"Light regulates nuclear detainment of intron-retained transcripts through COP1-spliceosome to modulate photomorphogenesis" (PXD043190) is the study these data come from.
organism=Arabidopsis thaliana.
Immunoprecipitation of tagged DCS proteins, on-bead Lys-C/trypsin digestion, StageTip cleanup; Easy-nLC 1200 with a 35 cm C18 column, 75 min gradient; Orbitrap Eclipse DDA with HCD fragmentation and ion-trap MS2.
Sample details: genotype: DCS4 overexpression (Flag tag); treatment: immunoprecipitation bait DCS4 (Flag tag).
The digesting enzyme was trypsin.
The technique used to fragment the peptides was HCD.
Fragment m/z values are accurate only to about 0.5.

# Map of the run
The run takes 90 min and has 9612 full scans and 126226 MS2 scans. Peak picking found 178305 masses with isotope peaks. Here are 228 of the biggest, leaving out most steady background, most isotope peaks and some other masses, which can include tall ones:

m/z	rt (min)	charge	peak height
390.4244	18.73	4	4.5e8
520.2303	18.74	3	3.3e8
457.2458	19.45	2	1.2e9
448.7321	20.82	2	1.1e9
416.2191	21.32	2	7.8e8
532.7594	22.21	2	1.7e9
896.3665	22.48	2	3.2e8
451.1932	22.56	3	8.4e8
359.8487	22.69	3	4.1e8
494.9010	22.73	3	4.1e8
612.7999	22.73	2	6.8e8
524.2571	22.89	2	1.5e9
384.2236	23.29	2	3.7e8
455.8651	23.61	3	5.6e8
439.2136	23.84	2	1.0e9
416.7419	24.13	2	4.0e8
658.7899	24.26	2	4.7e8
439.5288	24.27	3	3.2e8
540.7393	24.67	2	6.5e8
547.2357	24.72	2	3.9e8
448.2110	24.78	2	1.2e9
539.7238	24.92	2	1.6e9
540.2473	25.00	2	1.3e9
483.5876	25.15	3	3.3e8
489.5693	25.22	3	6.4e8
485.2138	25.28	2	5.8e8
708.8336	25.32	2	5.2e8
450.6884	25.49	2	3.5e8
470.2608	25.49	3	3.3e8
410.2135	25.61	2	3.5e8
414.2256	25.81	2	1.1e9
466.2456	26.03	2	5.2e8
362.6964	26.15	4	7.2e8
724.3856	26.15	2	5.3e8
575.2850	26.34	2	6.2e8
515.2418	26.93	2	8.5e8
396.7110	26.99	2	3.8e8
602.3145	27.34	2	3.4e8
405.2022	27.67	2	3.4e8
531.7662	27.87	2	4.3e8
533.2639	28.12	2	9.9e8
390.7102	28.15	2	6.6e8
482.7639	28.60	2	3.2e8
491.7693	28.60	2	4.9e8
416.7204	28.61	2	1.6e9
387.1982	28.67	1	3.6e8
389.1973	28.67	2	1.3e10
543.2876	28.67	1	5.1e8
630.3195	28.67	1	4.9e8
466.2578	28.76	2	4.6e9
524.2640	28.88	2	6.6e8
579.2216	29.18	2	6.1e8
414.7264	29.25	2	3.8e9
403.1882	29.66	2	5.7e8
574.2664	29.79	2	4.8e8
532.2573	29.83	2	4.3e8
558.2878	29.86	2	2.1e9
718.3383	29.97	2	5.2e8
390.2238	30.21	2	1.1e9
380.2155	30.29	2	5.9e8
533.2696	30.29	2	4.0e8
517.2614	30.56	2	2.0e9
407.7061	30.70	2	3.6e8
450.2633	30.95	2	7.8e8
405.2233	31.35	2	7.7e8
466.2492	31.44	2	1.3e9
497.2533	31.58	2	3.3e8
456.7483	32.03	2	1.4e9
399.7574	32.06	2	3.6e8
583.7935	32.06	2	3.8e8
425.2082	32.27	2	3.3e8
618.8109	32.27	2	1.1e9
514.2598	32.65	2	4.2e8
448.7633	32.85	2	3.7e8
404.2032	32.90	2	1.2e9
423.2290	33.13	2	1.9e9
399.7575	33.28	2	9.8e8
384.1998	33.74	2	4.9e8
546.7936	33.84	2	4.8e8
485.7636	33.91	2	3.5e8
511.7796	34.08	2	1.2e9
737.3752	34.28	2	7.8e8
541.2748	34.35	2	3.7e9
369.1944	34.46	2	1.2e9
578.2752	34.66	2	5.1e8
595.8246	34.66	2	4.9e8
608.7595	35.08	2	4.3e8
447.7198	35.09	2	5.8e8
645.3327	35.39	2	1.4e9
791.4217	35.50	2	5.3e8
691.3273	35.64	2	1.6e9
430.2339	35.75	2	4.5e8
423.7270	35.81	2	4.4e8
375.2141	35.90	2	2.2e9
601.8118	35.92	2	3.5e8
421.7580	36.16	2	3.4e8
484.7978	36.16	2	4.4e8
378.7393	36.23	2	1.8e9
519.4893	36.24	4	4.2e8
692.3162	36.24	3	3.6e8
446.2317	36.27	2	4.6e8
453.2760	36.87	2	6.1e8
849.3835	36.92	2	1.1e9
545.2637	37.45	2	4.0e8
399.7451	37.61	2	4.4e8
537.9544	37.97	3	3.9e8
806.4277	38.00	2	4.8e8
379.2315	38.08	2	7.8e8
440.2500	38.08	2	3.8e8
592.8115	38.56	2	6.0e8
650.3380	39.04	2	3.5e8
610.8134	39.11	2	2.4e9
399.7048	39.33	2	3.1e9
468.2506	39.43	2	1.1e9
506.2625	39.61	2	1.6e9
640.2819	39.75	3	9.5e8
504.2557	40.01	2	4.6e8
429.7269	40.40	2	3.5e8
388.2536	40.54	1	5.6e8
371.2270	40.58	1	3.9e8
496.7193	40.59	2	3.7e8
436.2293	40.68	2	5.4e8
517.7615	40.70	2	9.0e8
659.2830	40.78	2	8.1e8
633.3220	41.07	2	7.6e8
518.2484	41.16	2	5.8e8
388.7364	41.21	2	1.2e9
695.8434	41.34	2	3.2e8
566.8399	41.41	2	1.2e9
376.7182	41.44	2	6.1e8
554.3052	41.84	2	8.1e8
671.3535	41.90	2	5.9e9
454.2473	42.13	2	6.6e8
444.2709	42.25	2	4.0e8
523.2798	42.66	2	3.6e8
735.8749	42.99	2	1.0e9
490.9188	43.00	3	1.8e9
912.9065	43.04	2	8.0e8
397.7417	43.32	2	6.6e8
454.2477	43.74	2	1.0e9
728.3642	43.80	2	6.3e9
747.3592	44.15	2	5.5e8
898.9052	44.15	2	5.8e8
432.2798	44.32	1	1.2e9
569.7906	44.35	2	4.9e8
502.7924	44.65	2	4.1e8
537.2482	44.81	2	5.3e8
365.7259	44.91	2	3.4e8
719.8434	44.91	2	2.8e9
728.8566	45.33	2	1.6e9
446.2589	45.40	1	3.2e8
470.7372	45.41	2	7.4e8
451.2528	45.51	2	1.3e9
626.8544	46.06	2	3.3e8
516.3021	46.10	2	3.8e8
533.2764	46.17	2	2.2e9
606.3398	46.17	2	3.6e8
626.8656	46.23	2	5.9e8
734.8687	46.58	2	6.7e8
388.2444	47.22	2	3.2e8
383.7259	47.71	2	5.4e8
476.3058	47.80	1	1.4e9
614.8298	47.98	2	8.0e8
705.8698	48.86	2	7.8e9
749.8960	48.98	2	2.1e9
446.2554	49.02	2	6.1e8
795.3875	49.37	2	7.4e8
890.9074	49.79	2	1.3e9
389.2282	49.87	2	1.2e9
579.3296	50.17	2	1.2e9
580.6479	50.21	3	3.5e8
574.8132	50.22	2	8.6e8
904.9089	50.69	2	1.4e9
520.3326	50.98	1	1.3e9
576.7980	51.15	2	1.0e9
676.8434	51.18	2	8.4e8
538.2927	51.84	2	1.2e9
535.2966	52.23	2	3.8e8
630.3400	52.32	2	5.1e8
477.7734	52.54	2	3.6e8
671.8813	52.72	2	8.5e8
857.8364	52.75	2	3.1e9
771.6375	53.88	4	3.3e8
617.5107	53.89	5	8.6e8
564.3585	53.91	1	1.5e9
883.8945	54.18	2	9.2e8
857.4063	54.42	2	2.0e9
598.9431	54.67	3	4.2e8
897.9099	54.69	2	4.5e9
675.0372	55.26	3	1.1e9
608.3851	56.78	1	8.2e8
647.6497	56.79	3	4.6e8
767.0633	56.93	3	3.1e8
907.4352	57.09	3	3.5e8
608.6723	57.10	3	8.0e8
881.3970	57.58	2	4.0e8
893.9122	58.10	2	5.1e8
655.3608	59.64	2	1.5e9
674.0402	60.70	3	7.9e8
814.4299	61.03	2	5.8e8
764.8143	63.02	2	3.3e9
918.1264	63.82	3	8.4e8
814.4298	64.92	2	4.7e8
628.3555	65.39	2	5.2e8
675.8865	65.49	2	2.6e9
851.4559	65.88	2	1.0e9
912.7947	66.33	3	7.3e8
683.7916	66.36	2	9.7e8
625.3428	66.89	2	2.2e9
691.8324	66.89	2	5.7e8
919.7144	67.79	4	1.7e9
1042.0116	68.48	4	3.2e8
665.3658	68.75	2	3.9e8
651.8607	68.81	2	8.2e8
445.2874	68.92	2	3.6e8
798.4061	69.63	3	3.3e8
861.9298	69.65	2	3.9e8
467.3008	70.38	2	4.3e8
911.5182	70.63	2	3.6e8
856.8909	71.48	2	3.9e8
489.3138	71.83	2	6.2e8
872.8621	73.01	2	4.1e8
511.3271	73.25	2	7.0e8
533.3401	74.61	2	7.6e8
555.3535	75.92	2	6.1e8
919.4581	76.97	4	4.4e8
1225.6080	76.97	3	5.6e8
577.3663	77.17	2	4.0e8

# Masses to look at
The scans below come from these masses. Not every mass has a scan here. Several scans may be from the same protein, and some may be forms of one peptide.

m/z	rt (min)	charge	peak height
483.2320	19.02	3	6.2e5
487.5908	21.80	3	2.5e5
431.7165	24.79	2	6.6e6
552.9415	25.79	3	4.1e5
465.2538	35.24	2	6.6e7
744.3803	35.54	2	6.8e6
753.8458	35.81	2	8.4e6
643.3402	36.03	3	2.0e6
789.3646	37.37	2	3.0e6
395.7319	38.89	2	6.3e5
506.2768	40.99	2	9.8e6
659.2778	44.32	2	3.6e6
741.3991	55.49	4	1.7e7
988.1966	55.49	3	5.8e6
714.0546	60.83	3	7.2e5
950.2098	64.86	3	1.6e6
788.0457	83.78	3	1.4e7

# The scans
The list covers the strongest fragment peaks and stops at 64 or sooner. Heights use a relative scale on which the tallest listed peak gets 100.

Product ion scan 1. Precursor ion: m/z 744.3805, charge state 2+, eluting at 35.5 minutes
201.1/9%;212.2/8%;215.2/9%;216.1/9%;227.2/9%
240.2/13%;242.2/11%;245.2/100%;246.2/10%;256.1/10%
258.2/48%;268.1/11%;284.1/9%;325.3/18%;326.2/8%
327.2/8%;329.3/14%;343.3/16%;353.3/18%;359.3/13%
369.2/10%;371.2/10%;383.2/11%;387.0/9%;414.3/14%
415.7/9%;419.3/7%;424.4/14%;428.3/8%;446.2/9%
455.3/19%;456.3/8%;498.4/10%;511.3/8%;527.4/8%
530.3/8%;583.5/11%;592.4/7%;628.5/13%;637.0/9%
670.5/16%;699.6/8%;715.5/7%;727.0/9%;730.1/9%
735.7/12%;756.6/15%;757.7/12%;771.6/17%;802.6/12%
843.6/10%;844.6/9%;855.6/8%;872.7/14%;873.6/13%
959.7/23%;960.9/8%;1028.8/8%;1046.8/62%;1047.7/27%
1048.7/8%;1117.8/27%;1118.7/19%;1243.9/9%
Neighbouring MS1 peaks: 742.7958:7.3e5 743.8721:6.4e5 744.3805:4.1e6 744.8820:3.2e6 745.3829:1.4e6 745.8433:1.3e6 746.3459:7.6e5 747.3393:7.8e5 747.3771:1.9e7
Sequence: EGALASSTTSKPLPE
Conf.: 0.99
Protein: Inner membrane protein ALBINO3, chloroplastic (ALB3, Q8LBP4)
Fragment matches: b3-H2O 240.2; y2 245.2; b3 258.2; a4 343.3; b4-H2O 353.3; b4 371.2; a5 414.3; b5-H2O 424.4; y4 455.3; y4 isotope 456.3; b6-H2O 511.3; y5 583.5; y6 670.5; b8-H2O 699.6; precursor-H2O++ 735.7; y7 771.6; y8-NH3 855.6; y8 872.7; y9 959.7; y9 isotope 960.9; y10-H2O 1028.8; y10 1046.8; y10 isotope 1047.7; y11 1117.8; y11 isotope 1118.7; b13 1243.9

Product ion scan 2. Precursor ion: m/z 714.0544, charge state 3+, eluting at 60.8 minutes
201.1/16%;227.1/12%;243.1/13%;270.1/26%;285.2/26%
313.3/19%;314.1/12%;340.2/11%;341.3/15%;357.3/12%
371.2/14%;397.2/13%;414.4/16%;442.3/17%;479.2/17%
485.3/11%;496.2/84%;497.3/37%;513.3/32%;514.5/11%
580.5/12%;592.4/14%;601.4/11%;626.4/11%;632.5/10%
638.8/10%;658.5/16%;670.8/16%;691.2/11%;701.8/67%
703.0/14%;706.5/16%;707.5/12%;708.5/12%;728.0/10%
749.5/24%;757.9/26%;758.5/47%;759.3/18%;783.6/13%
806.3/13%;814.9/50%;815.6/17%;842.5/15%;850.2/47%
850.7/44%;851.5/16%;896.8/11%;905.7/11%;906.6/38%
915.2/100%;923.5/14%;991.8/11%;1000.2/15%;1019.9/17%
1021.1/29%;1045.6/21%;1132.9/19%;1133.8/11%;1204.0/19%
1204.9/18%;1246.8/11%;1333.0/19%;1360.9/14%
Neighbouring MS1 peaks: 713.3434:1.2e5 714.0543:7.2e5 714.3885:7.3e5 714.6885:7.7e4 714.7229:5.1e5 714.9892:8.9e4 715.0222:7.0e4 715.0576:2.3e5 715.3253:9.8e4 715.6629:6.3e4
Sequence: AAGLEAIISIRPGNAPLPENH
Conf.: 0.99
Protein: Probable bifunctional methylthioribulose-1-phosphate dehydratase/enolase-phosphatase E1 (At5g53850, Q9FN41)
Fragment matches: y2 270.1; b4 313.3; b5 442.3; y4-NH3 479.2; a6 485.3; y4 496.2; y4 isotope 497.3; b6 513.3; b6 isotope 514.5; y11-H2O++ or y5-NH3 592.4; y11++ 601.4; b7 626.4; y13++ 701.8; y6 706.5; y15++ 814.9; y16++ 850.2; y17-H2O++ 905.7; y10 1045.6

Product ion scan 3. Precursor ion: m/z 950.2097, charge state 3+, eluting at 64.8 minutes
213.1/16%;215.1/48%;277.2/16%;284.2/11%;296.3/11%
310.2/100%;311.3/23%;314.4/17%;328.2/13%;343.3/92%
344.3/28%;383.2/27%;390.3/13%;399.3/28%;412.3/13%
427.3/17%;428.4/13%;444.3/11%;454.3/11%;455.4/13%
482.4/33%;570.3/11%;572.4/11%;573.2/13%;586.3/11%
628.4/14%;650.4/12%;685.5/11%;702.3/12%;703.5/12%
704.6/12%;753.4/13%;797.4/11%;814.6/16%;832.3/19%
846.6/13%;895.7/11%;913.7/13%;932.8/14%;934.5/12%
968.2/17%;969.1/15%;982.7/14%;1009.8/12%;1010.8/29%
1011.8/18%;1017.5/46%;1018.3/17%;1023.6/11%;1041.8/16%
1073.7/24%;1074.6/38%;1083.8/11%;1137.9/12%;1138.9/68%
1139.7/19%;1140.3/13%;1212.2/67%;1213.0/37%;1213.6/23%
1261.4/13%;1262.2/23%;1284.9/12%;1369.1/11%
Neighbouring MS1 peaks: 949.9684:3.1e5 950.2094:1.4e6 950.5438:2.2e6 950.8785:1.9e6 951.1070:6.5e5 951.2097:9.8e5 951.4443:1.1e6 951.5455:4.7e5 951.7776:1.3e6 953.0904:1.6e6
Sequence: LTLVFEIVADRPIAGDKPVGEVSVPVK
Conf.: 0.90
Protein: Protein SRC2 homolog (SRC2, O04023)
Fragment matches: b2 215.1; b3-H2O 310.2; b3 328.2; y3 343.3; b4 427.3; y6 628.4; b6-H2O 685.5; b6 703.5; y8 814.6; y9 913.7; y10 1010.8; y10 isotope 1011.8; y20++ 1017.5; b19++ 1018.3; y21++ or a10 1073.7; y11 1138.9; y11 isotope 1139.7; y24++ 1261.4

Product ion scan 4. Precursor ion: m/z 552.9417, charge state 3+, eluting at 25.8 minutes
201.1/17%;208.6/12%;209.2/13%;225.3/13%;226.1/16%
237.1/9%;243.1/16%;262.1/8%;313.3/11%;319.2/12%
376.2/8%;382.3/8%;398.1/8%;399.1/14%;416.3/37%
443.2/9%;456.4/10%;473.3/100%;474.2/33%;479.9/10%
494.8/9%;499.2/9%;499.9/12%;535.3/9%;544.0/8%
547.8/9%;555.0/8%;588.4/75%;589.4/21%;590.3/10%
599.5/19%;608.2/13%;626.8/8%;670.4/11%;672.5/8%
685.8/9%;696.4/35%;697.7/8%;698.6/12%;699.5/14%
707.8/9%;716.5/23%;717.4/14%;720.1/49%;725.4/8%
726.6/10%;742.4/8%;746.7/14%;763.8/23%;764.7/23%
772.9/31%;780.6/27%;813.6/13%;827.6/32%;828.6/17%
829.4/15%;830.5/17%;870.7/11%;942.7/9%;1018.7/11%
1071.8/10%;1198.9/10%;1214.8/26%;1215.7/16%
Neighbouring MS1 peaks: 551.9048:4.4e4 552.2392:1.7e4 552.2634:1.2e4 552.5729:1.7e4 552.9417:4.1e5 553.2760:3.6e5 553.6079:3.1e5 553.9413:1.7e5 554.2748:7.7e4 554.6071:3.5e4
Sequence: LSNKPVGMNQDGPGSR
Conf.: 0.99
Protein: Ethylene-insensitive protein 2 (EIN2, Q9S814)
Fragment matches: b2 201.1; y2 262.1; y3 319.2; y4 416.3; y5 473.3; y5 isotope 474.2; b10++ 535.3; y6 588.4; y6 isotope 589.4; b7 696.4; b14++ 698.6; y7 716.5; y7 isotope 717.4; y14-H2O++ 720.1; b8 827.6; b8 isotope 828.6; y8 830.5

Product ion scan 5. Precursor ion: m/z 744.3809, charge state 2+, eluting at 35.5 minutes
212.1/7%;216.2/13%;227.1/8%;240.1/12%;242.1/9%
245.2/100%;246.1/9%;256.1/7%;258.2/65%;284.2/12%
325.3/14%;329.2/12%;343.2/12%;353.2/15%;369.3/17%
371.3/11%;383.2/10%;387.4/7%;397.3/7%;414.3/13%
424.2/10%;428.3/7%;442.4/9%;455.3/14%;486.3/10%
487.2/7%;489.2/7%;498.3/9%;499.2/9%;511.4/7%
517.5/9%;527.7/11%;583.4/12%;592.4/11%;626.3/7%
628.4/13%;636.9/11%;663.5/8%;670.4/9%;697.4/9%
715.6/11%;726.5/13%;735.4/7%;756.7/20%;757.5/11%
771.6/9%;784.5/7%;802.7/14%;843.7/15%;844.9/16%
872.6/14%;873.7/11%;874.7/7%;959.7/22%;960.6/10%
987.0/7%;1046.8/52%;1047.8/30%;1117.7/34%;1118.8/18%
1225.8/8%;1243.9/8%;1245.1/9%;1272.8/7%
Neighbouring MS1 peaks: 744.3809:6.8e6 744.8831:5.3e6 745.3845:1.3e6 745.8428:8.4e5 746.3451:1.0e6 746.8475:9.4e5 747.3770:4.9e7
The same precursor as scan 1 and at about the same time. Shared peaks include that scan's y4, y5, y6, y7, y8, y9, y10 and y11.
Sequence: EGALASSTTSKPLPE
Conf.: 0.99
Protein: Inner membrane protein ALBINO3, chloroplastic (ALB3, Q8LBP4)
Fragment matches: y2-H2O 227.1; b3-H2O 240.1; y2 245.2; b3 258.2; a4 343.2; b4-H2O 353.2; b4 371.3; a5 414.3; b5-H2O 424.2; b5 442.4; y4 455.3; b6-H2O 511.4; b11++ 517.5; y5 583.4; y6 670.4; precursor-H2O++ 735.4; y7 771.6; y8 872.6; y9 959.7; y9 isotope 960.6; y10 1046.8; y10 isotope 1047.8; y11 1117.7; y11 isotope 1118.8; b13-H2O 1225.8; b13 1243.9

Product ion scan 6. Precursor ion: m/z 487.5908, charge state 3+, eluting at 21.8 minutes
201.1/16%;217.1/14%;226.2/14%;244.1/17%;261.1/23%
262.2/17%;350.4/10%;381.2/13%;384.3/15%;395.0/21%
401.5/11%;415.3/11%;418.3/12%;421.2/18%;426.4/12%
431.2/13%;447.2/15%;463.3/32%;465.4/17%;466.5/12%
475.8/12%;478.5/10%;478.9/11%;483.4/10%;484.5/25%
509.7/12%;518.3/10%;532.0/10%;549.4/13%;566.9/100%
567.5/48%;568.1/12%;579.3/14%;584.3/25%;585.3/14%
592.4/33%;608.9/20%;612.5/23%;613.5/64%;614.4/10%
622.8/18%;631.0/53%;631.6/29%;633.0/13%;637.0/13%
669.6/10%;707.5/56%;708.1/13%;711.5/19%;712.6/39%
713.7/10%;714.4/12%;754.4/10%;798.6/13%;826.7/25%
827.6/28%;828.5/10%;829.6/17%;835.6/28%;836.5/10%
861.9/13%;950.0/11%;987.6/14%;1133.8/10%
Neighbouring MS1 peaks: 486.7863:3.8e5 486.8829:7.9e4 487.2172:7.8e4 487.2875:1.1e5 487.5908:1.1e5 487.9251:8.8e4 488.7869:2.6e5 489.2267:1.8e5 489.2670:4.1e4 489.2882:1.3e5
Sequence: SIKPSLKDENSDK
Conf.: 0.99
Protein: non-specific serine/threonine protein kinase (SRPK4, F4J982)
Fragment matches: b2 201.1; y7++ 418.3; y11+++ 421.2; b4 426.4; y4 463.3; y9++ 518.3; y10++ 566.9; y5 592.4; y11++ 631.0; y6 707.5; b7 754.4; y7 835.6; y7 isotope 836.5

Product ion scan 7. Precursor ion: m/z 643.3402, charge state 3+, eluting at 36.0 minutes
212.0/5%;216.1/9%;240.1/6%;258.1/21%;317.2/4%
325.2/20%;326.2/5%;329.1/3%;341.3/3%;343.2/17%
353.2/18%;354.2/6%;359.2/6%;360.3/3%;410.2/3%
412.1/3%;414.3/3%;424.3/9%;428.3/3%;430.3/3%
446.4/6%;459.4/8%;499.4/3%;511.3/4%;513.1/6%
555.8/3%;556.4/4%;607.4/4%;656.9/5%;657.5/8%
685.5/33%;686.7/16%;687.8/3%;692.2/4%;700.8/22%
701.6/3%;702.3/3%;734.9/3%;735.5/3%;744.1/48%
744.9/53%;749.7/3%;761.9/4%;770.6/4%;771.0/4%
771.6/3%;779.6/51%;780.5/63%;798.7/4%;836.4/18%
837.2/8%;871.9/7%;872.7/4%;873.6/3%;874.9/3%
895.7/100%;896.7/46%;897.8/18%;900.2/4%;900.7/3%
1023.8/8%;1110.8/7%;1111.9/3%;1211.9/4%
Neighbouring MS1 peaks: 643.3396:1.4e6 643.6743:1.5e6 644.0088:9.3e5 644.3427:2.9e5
Against scan 5, the neutral mass is about 440.25 Da heavier. Shared peaks include scan 5's b3. Moved by the same mass: that scan's y2 to 685.5 (y6 here), y4 to 895.7 (y8 here), y5 to 1023.8 (y9 here), y6 to 1110.8 (y10 here), y7 to 1211.9 (y11 here).
Sequence: EGALASSTTSKPLPEVGQR
Conf.: 0.99
Protein: Inner membrane protein ALBINO3, chloroplastic (ALB3, Q8LBP4)
Fragment matches: b3 258.1; b4-H2O 353.2; b4-H2O isotope 354.2; b5-H2O 424.3; y4 459.4; y6 685.5; y6 isotope 686.7; y13++ 700.8; y14++ 744.1; y15++ 779.6; y7 798.7; y16++ 836.4; y8 895.7; y8 isotope 896.7; y18++ 900.2; y9 1023.8; y10 1110.8; y10 isotope 1111.9; y11 1211.9

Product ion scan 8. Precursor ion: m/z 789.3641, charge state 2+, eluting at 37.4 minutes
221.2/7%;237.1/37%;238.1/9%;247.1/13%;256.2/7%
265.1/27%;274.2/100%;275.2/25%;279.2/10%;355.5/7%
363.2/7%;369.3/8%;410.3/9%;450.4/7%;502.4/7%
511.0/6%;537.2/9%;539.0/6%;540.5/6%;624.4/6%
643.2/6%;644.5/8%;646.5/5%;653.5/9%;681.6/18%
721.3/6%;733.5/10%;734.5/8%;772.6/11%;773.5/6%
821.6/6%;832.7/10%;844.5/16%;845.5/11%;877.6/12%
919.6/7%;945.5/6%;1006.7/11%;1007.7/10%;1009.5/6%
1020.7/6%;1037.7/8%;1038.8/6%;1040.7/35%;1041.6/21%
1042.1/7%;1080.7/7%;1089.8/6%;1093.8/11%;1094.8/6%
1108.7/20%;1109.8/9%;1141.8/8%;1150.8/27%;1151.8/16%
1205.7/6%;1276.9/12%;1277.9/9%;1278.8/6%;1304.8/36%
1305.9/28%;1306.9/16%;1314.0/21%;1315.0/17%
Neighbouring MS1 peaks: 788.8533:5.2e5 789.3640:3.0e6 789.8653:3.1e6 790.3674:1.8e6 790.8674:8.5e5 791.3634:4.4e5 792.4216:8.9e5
Sequence: YTYGSSSGPHAPVPSA
Conf.: 0.99
Protein: Protein SRC2 homolog (SRC2, O04023)
Fragment matches: a2 237.1; b2 265.1; y3 274.2; y4-H2O 355.5; b3-H2O 410.3; y9 832.7; y10 919.6; y11 1006.7; b10 1037.7; b10 isotope 1038.8; a11 1080.7; y12 1093.8; y12 isotope 1094.8; b11 1108.7; b11 isotope 1109.8; y13 1150.8; y13 isotope 1151.8; b12 1205.7; b13 1304.8; b13 isotope 1305.9; y14 1314.0; y14 isotope 1315.0

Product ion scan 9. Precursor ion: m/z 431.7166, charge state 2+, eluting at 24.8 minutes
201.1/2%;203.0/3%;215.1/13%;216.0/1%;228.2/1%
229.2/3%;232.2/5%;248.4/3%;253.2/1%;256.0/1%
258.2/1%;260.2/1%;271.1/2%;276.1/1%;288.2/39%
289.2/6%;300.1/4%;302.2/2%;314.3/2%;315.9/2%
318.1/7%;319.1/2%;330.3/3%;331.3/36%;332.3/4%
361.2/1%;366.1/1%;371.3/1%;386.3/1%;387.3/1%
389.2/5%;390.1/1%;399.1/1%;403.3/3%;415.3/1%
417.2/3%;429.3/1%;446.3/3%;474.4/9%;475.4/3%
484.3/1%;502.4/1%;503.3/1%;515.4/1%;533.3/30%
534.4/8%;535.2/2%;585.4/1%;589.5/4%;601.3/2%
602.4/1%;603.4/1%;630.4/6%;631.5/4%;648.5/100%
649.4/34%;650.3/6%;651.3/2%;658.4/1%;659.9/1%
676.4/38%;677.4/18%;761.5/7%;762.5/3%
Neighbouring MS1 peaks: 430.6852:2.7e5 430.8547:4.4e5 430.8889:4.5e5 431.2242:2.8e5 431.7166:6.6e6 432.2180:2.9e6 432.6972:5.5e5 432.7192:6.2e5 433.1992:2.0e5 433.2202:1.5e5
Sequence: TLDSDVGR
Conf.: 0.99
Protein: NADH--cytochrome b5 reductase 1 (CBR1, Q9ZNT1)
Fragment matches: y2 232.2; y3-NH3 314.3; b3 330.3; y3 331.3; b4 417.2; y4 446.3; y5 533.3; y5 isotope 534.4; y6-H2O 630.4; y6 648.5; y6 isotope 649.4; y7 761.5; y7 isotope 762.5

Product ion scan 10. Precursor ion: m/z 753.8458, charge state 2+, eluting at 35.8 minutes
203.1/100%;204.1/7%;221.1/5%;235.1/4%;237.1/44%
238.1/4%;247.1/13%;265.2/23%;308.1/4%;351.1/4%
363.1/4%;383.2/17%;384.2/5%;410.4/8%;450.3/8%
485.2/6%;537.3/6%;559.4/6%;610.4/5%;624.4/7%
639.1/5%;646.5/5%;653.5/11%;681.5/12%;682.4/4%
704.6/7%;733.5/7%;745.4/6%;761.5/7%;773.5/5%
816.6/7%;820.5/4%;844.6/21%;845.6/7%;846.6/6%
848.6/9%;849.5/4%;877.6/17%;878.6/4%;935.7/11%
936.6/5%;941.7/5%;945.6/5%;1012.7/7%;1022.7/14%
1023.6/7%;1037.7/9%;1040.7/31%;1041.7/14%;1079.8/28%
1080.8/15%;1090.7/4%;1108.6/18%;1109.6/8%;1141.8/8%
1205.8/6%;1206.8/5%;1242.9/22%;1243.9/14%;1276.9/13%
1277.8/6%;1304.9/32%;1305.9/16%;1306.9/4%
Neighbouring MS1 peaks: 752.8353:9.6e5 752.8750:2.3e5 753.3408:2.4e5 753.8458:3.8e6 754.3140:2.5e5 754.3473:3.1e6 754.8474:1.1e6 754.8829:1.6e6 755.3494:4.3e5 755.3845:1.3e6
Compared with scan 8, this peptide measures about 71.04 Da lighter. The peaks in common include that scan's b2, b10, b11, b12 and b13. Shifted by that mass: that scan's y3 to 203.1 (y2 here), y9 to 761.5 (y8 here), y10 to 848.6 (y9 here), y11 to 935.7 (y10 here), y12 to 1022.7 (y11 here).
Sequence: YTYGSSSGPHAPVPS
Conf.: 0.99
Protein: Protein SRC2 homolog (SRC2, O04023)
Fragment matches: y2 203.1; a2 237.1; b2-H2O 247.1; b2 265.2; b3-H2O 410.4; b4 485.2; y7 704.6; y8 761.5; y9 848.6; y9 isotope 849.5; y10 935.7; y10 isotope 936.6; y11 1022.7; y11 isotope 1023.6; b10 1037.7; y12 1079.8; y12 isotope 1080.8; b11-H2O 1090.7; b11 1108.6; b11 isotope 1109.6; b12 1205.8; b12 isotope 1206.8; y13 1242.9; y13 isotope 1243.9; a13 1276.9; b13 1304.9; b13 isotope 1305.9

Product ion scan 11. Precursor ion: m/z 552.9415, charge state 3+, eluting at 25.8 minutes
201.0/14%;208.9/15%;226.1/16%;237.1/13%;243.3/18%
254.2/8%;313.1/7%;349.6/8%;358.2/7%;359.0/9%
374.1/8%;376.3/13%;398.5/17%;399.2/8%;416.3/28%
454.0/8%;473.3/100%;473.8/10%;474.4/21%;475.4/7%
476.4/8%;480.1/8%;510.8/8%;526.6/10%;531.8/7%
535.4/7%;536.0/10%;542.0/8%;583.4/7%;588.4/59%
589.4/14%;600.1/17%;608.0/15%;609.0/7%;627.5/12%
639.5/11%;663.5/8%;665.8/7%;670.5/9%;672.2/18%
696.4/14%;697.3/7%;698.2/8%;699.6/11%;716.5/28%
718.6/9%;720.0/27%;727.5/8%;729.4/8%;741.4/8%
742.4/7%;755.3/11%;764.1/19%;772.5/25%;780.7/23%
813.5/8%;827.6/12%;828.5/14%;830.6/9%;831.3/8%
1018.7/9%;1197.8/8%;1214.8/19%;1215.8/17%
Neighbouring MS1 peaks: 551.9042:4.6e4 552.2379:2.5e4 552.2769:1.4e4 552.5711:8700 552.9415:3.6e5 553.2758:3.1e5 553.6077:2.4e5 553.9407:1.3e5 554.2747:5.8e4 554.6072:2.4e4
The same precursor as scan 4 and at about the same time. Recurring here: that scan's b7, b8, b10++, y4, y5, y6, y7 and y8.
Sequence: LSNKPVGMNQDGPGSR
Conf.: 0.99
Protein: Ethylene-insensitive protein 2 (EIN2, Q9S814)
Fragment matches: y4++ 208.9; y7++ 359.0; y4 416.3; y5 473.3; b10++ 535.4; y6 588.4; y6 isotope 589.4; y12++ 608.0; b6 639.5; y13++ 672.2; b7 696.4; b7 isotope 697.3; y7 716.5; y15++ 772.5; y8-NH3 813.5; b8 827.6; y8 830.6; y10 1018.7; y12 1214.8; y12 isotope 1215.8

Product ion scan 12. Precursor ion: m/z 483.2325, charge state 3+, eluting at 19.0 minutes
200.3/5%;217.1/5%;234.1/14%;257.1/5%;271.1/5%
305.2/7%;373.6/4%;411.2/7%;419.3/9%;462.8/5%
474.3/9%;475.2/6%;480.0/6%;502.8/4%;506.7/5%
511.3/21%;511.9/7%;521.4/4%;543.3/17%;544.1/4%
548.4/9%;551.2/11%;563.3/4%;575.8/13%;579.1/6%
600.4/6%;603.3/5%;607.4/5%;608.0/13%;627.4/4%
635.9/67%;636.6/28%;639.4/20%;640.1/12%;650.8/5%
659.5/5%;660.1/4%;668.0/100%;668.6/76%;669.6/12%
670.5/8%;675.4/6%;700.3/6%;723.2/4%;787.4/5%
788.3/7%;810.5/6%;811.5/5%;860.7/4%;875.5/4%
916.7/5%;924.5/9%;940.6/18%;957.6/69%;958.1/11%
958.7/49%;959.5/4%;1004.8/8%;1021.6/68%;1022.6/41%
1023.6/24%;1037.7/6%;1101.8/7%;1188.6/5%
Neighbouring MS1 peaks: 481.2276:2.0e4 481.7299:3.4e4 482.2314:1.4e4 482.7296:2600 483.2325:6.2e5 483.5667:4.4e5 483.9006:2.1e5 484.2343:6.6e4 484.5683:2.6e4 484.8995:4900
Sequence: LGGAKPNM[Oxidation]DENASK
Conf.: 0.99
Protein: Inner membrane protein ALBINO3, chloroplastic (ALB3, Q8LBP4)
Fragment matches: a3 200.3; y2 234.1; y3 305.2; y4 419.3; y8++ 462.8; y9++ 511.3; y5 548.4; b12++ 608.0; y12++ 639.4; y13++ 668.0; y7 810.5; y8 924.5; y9 1021.6; y9 isotope 1022.6

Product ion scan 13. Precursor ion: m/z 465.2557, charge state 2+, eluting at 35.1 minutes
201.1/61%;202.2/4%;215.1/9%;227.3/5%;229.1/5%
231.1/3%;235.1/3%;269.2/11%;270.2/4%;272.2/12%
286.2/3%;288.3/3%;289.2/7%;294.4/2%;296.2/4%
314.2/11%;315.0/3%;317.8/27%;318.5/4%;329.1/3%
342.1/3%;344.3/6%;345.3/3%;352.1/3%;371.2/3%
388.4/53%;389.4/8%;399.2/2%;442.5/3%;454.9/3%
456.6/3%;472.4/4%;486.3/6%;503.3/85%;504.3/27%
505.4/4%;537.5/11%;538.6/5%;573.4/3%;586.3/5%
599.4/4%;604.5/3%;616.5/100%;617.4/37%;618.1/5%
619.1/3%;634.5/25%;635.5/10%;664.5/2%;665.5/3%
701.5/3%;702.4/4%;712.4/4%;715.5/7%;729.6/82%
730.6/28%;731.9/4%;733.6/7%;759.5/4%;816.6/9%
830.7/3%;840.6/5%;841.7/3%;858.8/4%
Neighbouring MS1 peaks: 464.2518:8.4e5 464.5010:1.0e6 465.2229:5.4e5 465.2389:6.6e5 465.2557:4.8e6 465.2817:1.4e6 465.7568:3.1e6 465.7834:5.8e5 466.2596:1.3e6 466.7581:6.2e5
Sequence: AEIIDVNR
Conf.: 0.99
Protein: Activator of Hsp90 ATPase AHSA1-like N-terminal domain-containing protein (At5g58110, A0A178UFG4)
Fragment matches: b2 201.1; y2-NH3 272.2; a3 286.2; y2 289.2; b3-H2O 296.2; b3 314.2; y3 388.4; y3 isotope 389.4; y4-NH3 486.3; y4 503.3; y4 isotope 504.3; y5-NH3 599.4; y5 616.5; y5 isotope 617.4; y6 729.6; y6 isotope 730.6; y7-H2O 840.6; y7-H2O isotope 841.7

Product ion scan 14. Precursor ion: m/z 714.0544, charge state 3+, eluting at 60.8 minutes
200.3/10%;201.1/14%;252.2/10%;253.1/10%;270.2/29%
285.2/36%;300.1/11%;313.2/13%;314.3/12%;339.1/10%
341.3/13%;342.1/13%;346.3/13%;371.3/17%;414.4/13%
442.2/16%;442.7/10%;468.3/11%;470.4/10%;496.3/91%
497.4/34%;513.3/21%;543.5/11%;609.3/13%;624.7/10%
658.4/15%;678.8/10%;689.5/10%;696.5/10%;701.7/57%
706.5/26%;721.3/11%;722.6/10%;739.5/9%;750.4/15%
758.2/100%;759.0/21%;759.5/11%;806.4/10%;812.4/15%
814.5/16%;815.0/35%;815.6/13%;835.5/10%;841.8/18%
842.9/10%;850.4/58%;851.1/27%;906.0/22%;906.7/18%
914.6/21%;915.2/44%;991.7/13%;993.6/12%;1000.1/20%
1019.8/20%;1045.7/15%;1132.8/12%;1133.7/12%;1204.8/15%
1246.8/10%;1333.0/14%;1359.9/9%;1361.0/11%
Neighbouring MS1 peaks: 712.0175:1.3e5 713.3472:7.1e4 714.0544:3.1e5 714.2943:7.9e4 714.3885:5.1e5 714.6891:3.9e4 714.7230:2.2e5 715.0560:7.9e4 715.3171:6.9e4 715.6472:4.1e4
The same precursor as scan 2 and at about the same time. Shared peaks include that scan's b4, b5, b6, y2, y4, y6, y13++ and y16++.
Sequence: AAGLEAIISIRPGNAPLPENH
Conf.: 0.99
Protein: Probable bifunctional methylthioribulose-1-phosphate dehydratase/enolase-phosphatase E1 (At5g53850, Q9FN41)
Fragment matches: y3++ or b3 200.3; y2-H2O 252.2; y2-NH3 253.1; y2 270.2; a4 285.2; b4 313.2; b5 442.2; b10++ 470.4; y4 496.3; y4 isotope 497.4; b6 513.3; y5 609.3; y13++ 701.7; y6 706.5; b8 739.5; y14++ 758.2; y16++ 850.4; y17++ 914.6

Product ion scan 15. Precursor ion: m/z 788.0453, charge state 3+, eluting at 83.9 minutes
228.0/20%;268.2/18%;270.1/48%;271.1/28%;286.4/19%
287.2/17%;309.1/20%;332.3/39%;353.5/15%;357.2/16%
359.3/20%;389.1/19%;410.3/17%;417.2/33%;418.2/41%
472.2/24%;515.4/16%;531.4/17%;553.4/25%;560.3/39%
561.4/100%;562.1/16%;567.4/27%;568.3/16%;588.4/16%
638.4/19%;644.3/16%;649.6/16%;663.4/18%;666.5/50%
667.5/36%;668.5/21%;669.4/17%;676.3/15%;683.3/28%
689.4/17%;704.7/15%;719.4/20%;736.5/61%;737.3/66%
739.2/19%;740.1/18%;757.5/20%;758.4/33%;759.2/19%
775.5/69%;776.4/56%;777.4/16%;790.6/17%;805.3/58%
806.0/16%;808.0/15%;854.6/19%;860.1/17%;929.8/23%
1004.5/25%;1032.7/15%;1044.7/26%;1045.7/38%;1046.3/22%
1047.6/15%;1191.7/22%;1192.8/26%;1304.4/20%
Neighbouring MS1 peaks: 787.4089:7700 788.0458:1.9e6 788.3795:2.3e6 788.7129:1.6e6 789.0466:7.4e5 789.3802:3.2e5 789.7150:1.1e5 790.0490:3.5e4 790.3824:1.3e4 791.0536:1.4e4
Sequence: unassigned

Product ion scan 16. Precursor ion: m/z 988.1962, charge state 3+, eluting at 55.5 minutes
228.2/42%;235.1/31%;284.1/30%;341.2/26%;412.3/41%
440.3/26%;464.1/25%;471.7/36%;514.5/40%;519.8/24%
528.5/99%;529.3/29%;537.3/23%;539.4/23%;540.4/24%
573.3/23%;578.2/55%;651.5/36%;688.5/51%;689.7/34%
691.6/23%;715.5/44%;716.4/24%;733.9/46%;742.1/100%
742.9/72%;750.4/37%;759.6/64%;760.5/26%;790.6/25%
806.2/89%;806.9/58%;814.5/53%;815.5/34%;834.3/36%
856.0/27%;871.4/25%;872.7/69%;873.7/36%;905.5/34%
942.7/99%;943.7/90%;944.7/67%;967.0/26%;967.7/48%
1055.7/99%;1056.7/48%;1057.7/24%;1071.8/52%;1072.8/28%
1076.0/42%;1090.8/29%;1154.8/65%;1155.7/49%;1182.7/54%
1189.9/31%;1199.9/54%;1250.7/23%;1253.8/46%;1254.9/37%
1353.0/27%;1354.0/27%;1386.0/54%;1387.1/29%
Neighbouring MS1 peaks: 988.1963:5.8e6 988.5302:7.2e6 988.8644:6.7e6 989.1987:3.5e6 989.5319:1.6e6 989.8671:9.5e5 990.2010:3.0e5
Sequence: SM[Oxidation]TQHNVGALVVVKPGEQQALAGIITER
Conf.: 0.99
Protein: chorismate mutase (AT9943_LOCUS18837, A0A7G2FDR8)
Fragment matches: b10++ 528.5; a5 573.3; b11++ 578.2; y6 688.5; b6 715.5; b6 isotope 716.4; y14++ 742.1; y22+++ 750.4; y7 759.6; y7 isotope 760.5; y15++ 806.2; b7 814.5; b7 isotope 815.5; b8 871.4; y8 872.7; y8 isotope 873.7; y17++ 905.5; b9 942.7; y9 943.7; y9 isotope 944.7; b10 1055.7; b10 isotope 1056.7; y10 1071.8; y10 isotope 1072.8; b11 1154.8; b11 isotope 1155.7; y11 1199.9; y24++ 1250.7; b12 1253.8; b12 isotope 1254.9; y13 or b27-H2O++ 1386.0

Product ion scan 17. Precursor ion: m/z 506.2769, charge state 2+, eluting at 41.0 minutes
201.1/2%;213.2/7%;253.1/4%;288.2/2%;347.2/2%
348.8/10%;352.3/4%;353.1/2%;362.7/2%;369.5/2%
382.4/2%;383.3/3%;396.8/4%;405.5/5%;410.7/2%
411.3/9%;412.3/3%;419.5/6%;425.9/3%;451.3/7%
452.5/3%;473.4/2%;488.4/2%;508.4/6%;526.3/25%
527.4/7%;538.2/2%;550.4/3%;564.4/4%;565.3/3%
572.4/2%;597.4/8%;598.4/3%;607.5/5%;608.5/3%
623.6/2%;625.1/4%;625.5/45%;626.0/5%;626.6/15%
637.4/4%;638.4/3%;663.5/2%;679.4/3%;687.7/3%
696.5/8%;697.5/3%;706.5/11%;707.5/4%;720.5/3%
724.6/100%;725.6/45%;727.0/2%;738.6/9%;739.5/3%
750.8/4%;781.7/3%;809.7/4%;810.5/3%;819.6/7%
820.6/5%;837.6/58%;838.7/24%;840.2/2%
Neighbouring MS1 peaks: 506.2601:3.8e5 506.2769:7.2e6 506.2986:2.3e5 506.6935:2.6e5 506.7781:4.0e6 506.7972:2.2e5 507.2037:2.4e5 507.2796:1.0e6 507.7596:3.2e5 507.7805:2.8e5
Sequence: SSVHDVVLVG
Conf.: 0.90
Protein: Heat shock 70 kDa protein 4 (HSP70-4, Q9LHA8) (or a close relative)
Fragment matches: y3 288.2; y4-H2O 369.5; a4 383.3; b4 411.3; b4 isotope 412.3; b5-H2O 508.4; b5 526.3; b5 isotope 527.4; a6 597.4; b6-H2O 607.5; b6-H2O isotope 608.5; b6 625.5; a7 696.5; b7-H2O 706.5; b7-H2O isotope 707.5; y7-H2O 720.5; b7 724.6; b7 isotope 725.6; y7 738.6; y7 isotope 739.5; y8 837.6; y8 isotope 838.7

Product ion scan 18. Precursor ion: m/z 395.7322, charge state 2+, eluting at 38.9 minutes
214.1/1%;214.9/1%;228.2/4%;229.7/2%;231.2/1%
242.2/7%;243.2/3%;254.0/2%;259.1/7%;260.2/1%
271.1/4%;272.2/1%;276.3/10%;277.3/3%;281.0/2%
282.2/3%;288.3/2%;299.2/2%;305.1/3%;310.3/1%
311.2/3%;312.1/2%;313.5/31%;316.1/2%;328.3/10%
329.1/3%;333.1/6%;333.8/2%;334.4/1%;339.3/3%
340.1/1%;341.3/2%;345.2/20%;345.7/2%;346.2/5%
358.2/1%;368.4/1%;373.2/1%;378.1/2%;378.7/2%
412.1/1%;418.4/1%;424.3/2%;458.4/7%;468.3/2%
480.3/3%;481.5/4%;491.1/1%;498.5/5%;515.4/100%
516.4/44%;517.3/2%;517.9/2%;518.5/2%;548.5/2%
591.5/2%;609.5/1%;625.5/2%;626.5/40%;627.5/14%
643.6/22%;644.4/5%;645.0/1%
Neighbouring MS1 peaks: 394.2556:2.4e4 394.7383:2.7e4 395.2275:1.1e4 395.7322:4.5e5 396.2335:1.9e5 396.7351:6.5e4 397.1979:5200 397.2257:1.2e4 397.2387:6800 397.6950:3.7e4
Sequence: FQGIGIR
Conf.: 0.95
Protein: Intermediate cleaving peptidase 55, mitochondrial (ICP55, F4HZG9)
Fragment matches: b2-NH3 259.1; b2 276.3; y2 288.3; b3-NH3 316.1; y3-NH3 328.3; b3 333.1; y3 345.2; y4 458.4; y5 515.4; y5 isotope 516.4; y6 643.6

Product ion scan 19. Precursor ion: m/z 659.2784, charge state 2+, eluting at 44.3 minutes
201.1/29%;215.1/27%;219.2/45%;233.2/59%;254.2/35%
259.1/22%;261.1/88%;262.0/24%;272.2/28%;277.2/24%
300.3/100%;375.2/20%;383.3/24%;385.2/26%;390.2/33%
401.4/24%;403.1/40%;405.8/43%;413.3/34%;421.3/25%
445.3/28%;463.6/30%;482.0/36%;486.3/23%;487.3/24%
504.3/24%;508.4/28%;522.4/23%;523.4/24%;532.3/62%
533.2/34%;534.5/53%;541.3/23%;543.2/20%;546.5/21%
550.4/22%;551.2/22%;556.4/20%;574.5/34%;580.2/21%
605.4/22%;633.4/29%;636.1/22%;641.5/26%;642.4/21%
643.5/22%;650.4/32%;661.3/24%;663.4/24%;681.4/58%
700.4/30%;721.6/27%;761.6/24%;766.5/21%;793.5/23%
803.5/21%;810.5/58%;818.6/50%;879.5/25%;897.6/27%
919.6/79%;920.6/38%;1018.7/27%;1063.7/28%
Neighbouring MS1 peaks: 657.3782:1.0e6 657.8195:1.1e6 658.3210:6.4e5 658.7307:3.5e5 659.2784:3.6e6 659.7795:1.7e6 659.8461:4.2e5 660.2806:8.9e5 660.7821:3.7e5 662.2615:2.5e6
Sequence: MEESGFESTTIS
Conf.: 0.99
Protein: chorismate mutase (AT9943_LOCUS18837, A0A7G2FDR8)
Fragment matches: y2 219.2; a2 233.2; b2 261.1; b3 390.2; y4 421.3; y5 508.4; b5 534.5; precursor-H2O++ 650.4; b6-H2O 663.4; b6 681.4; y7-H2O 766.5; b7 810.5; b8-H2O 879.5; b8 897.6

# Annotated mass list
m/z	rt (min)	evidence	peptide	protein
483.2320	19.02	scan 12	LGGAKPNM[Oxidation]DENASK	ALB3
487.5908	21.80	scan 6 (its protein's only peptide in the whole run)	SIKPSLKDENSDK	SRPK4 (rests on one peptide)
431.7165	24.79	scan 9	TLDSDVGR	CBR1
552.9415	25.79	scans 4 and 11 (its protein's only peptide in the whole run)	LSNKPVGMNQDGPGSR	EIN2 (rests on one peptide)
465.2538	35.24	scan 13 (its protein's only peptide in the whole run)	AEIIDVNR	Activator of Hsp90 ATPase AHSA1-like N-terminal domain-containing protein (A0A178UFG4) (rests on one peptide)
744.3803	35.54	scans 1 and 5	EGALASSTTSKPLPE	ALB3
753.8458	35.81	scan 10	YTYGSSSGPHAPVPS	SRC2
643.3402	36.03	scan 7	EGALASSTTSKPLPEVGQR	ALB3
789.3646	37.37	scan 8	YTYGSSSGPHAPVPSA	SRC2
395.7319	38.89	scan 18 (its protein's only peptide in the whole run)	FQGIGIR	ICP55 (rests on one peptide)
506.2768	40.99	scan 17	SSVHDVVLVG	HSP70-4 (or a close relative)
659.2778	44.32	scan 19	MEESGFESTTIS	chorismate mutase (A0A7G2FDR8)
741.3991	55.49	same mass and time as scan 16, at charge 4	SM[Oxidation]TQHNVGALVVVKPGEQQALAGIITER	chorismate mutase (A0A7G2FDR8)
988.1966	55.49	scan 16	SM[Oxidation]TQHNVGALVVVKPGEQQALAGIITER	chorismate mutase (A0A7G2FDR8)
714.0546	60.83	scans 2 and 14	AAGLEAIISIRPGNAPLPENH	At5g53850
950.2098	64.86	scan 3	LTLVFEIVADRPIAGDKPVGEVSVPVK	SRC2
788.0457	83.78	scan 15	unlabelled	-

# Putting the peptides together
- Scans 1, 5, 7 and 12: 3 peptides of Inner membrane protein ALBINO3, chloroplastic (ALB3, Q8LBP4). These scans cover residues 355-368 and 433-451 of its 462 residues.
- Scans 3, 8 and 10: 3 peptides of Protein SRC2 homolog (SRC2, O04023). These scans cover residues 73-99 and 138-153 of its 324 residues.
- Scans 16 and 19: 2 peptides of chorismate mutase (AT9943_LOCUS18837, A0A7G2FDR8). These scans cover residues 327-338 and 367-394 of its 1133 residues.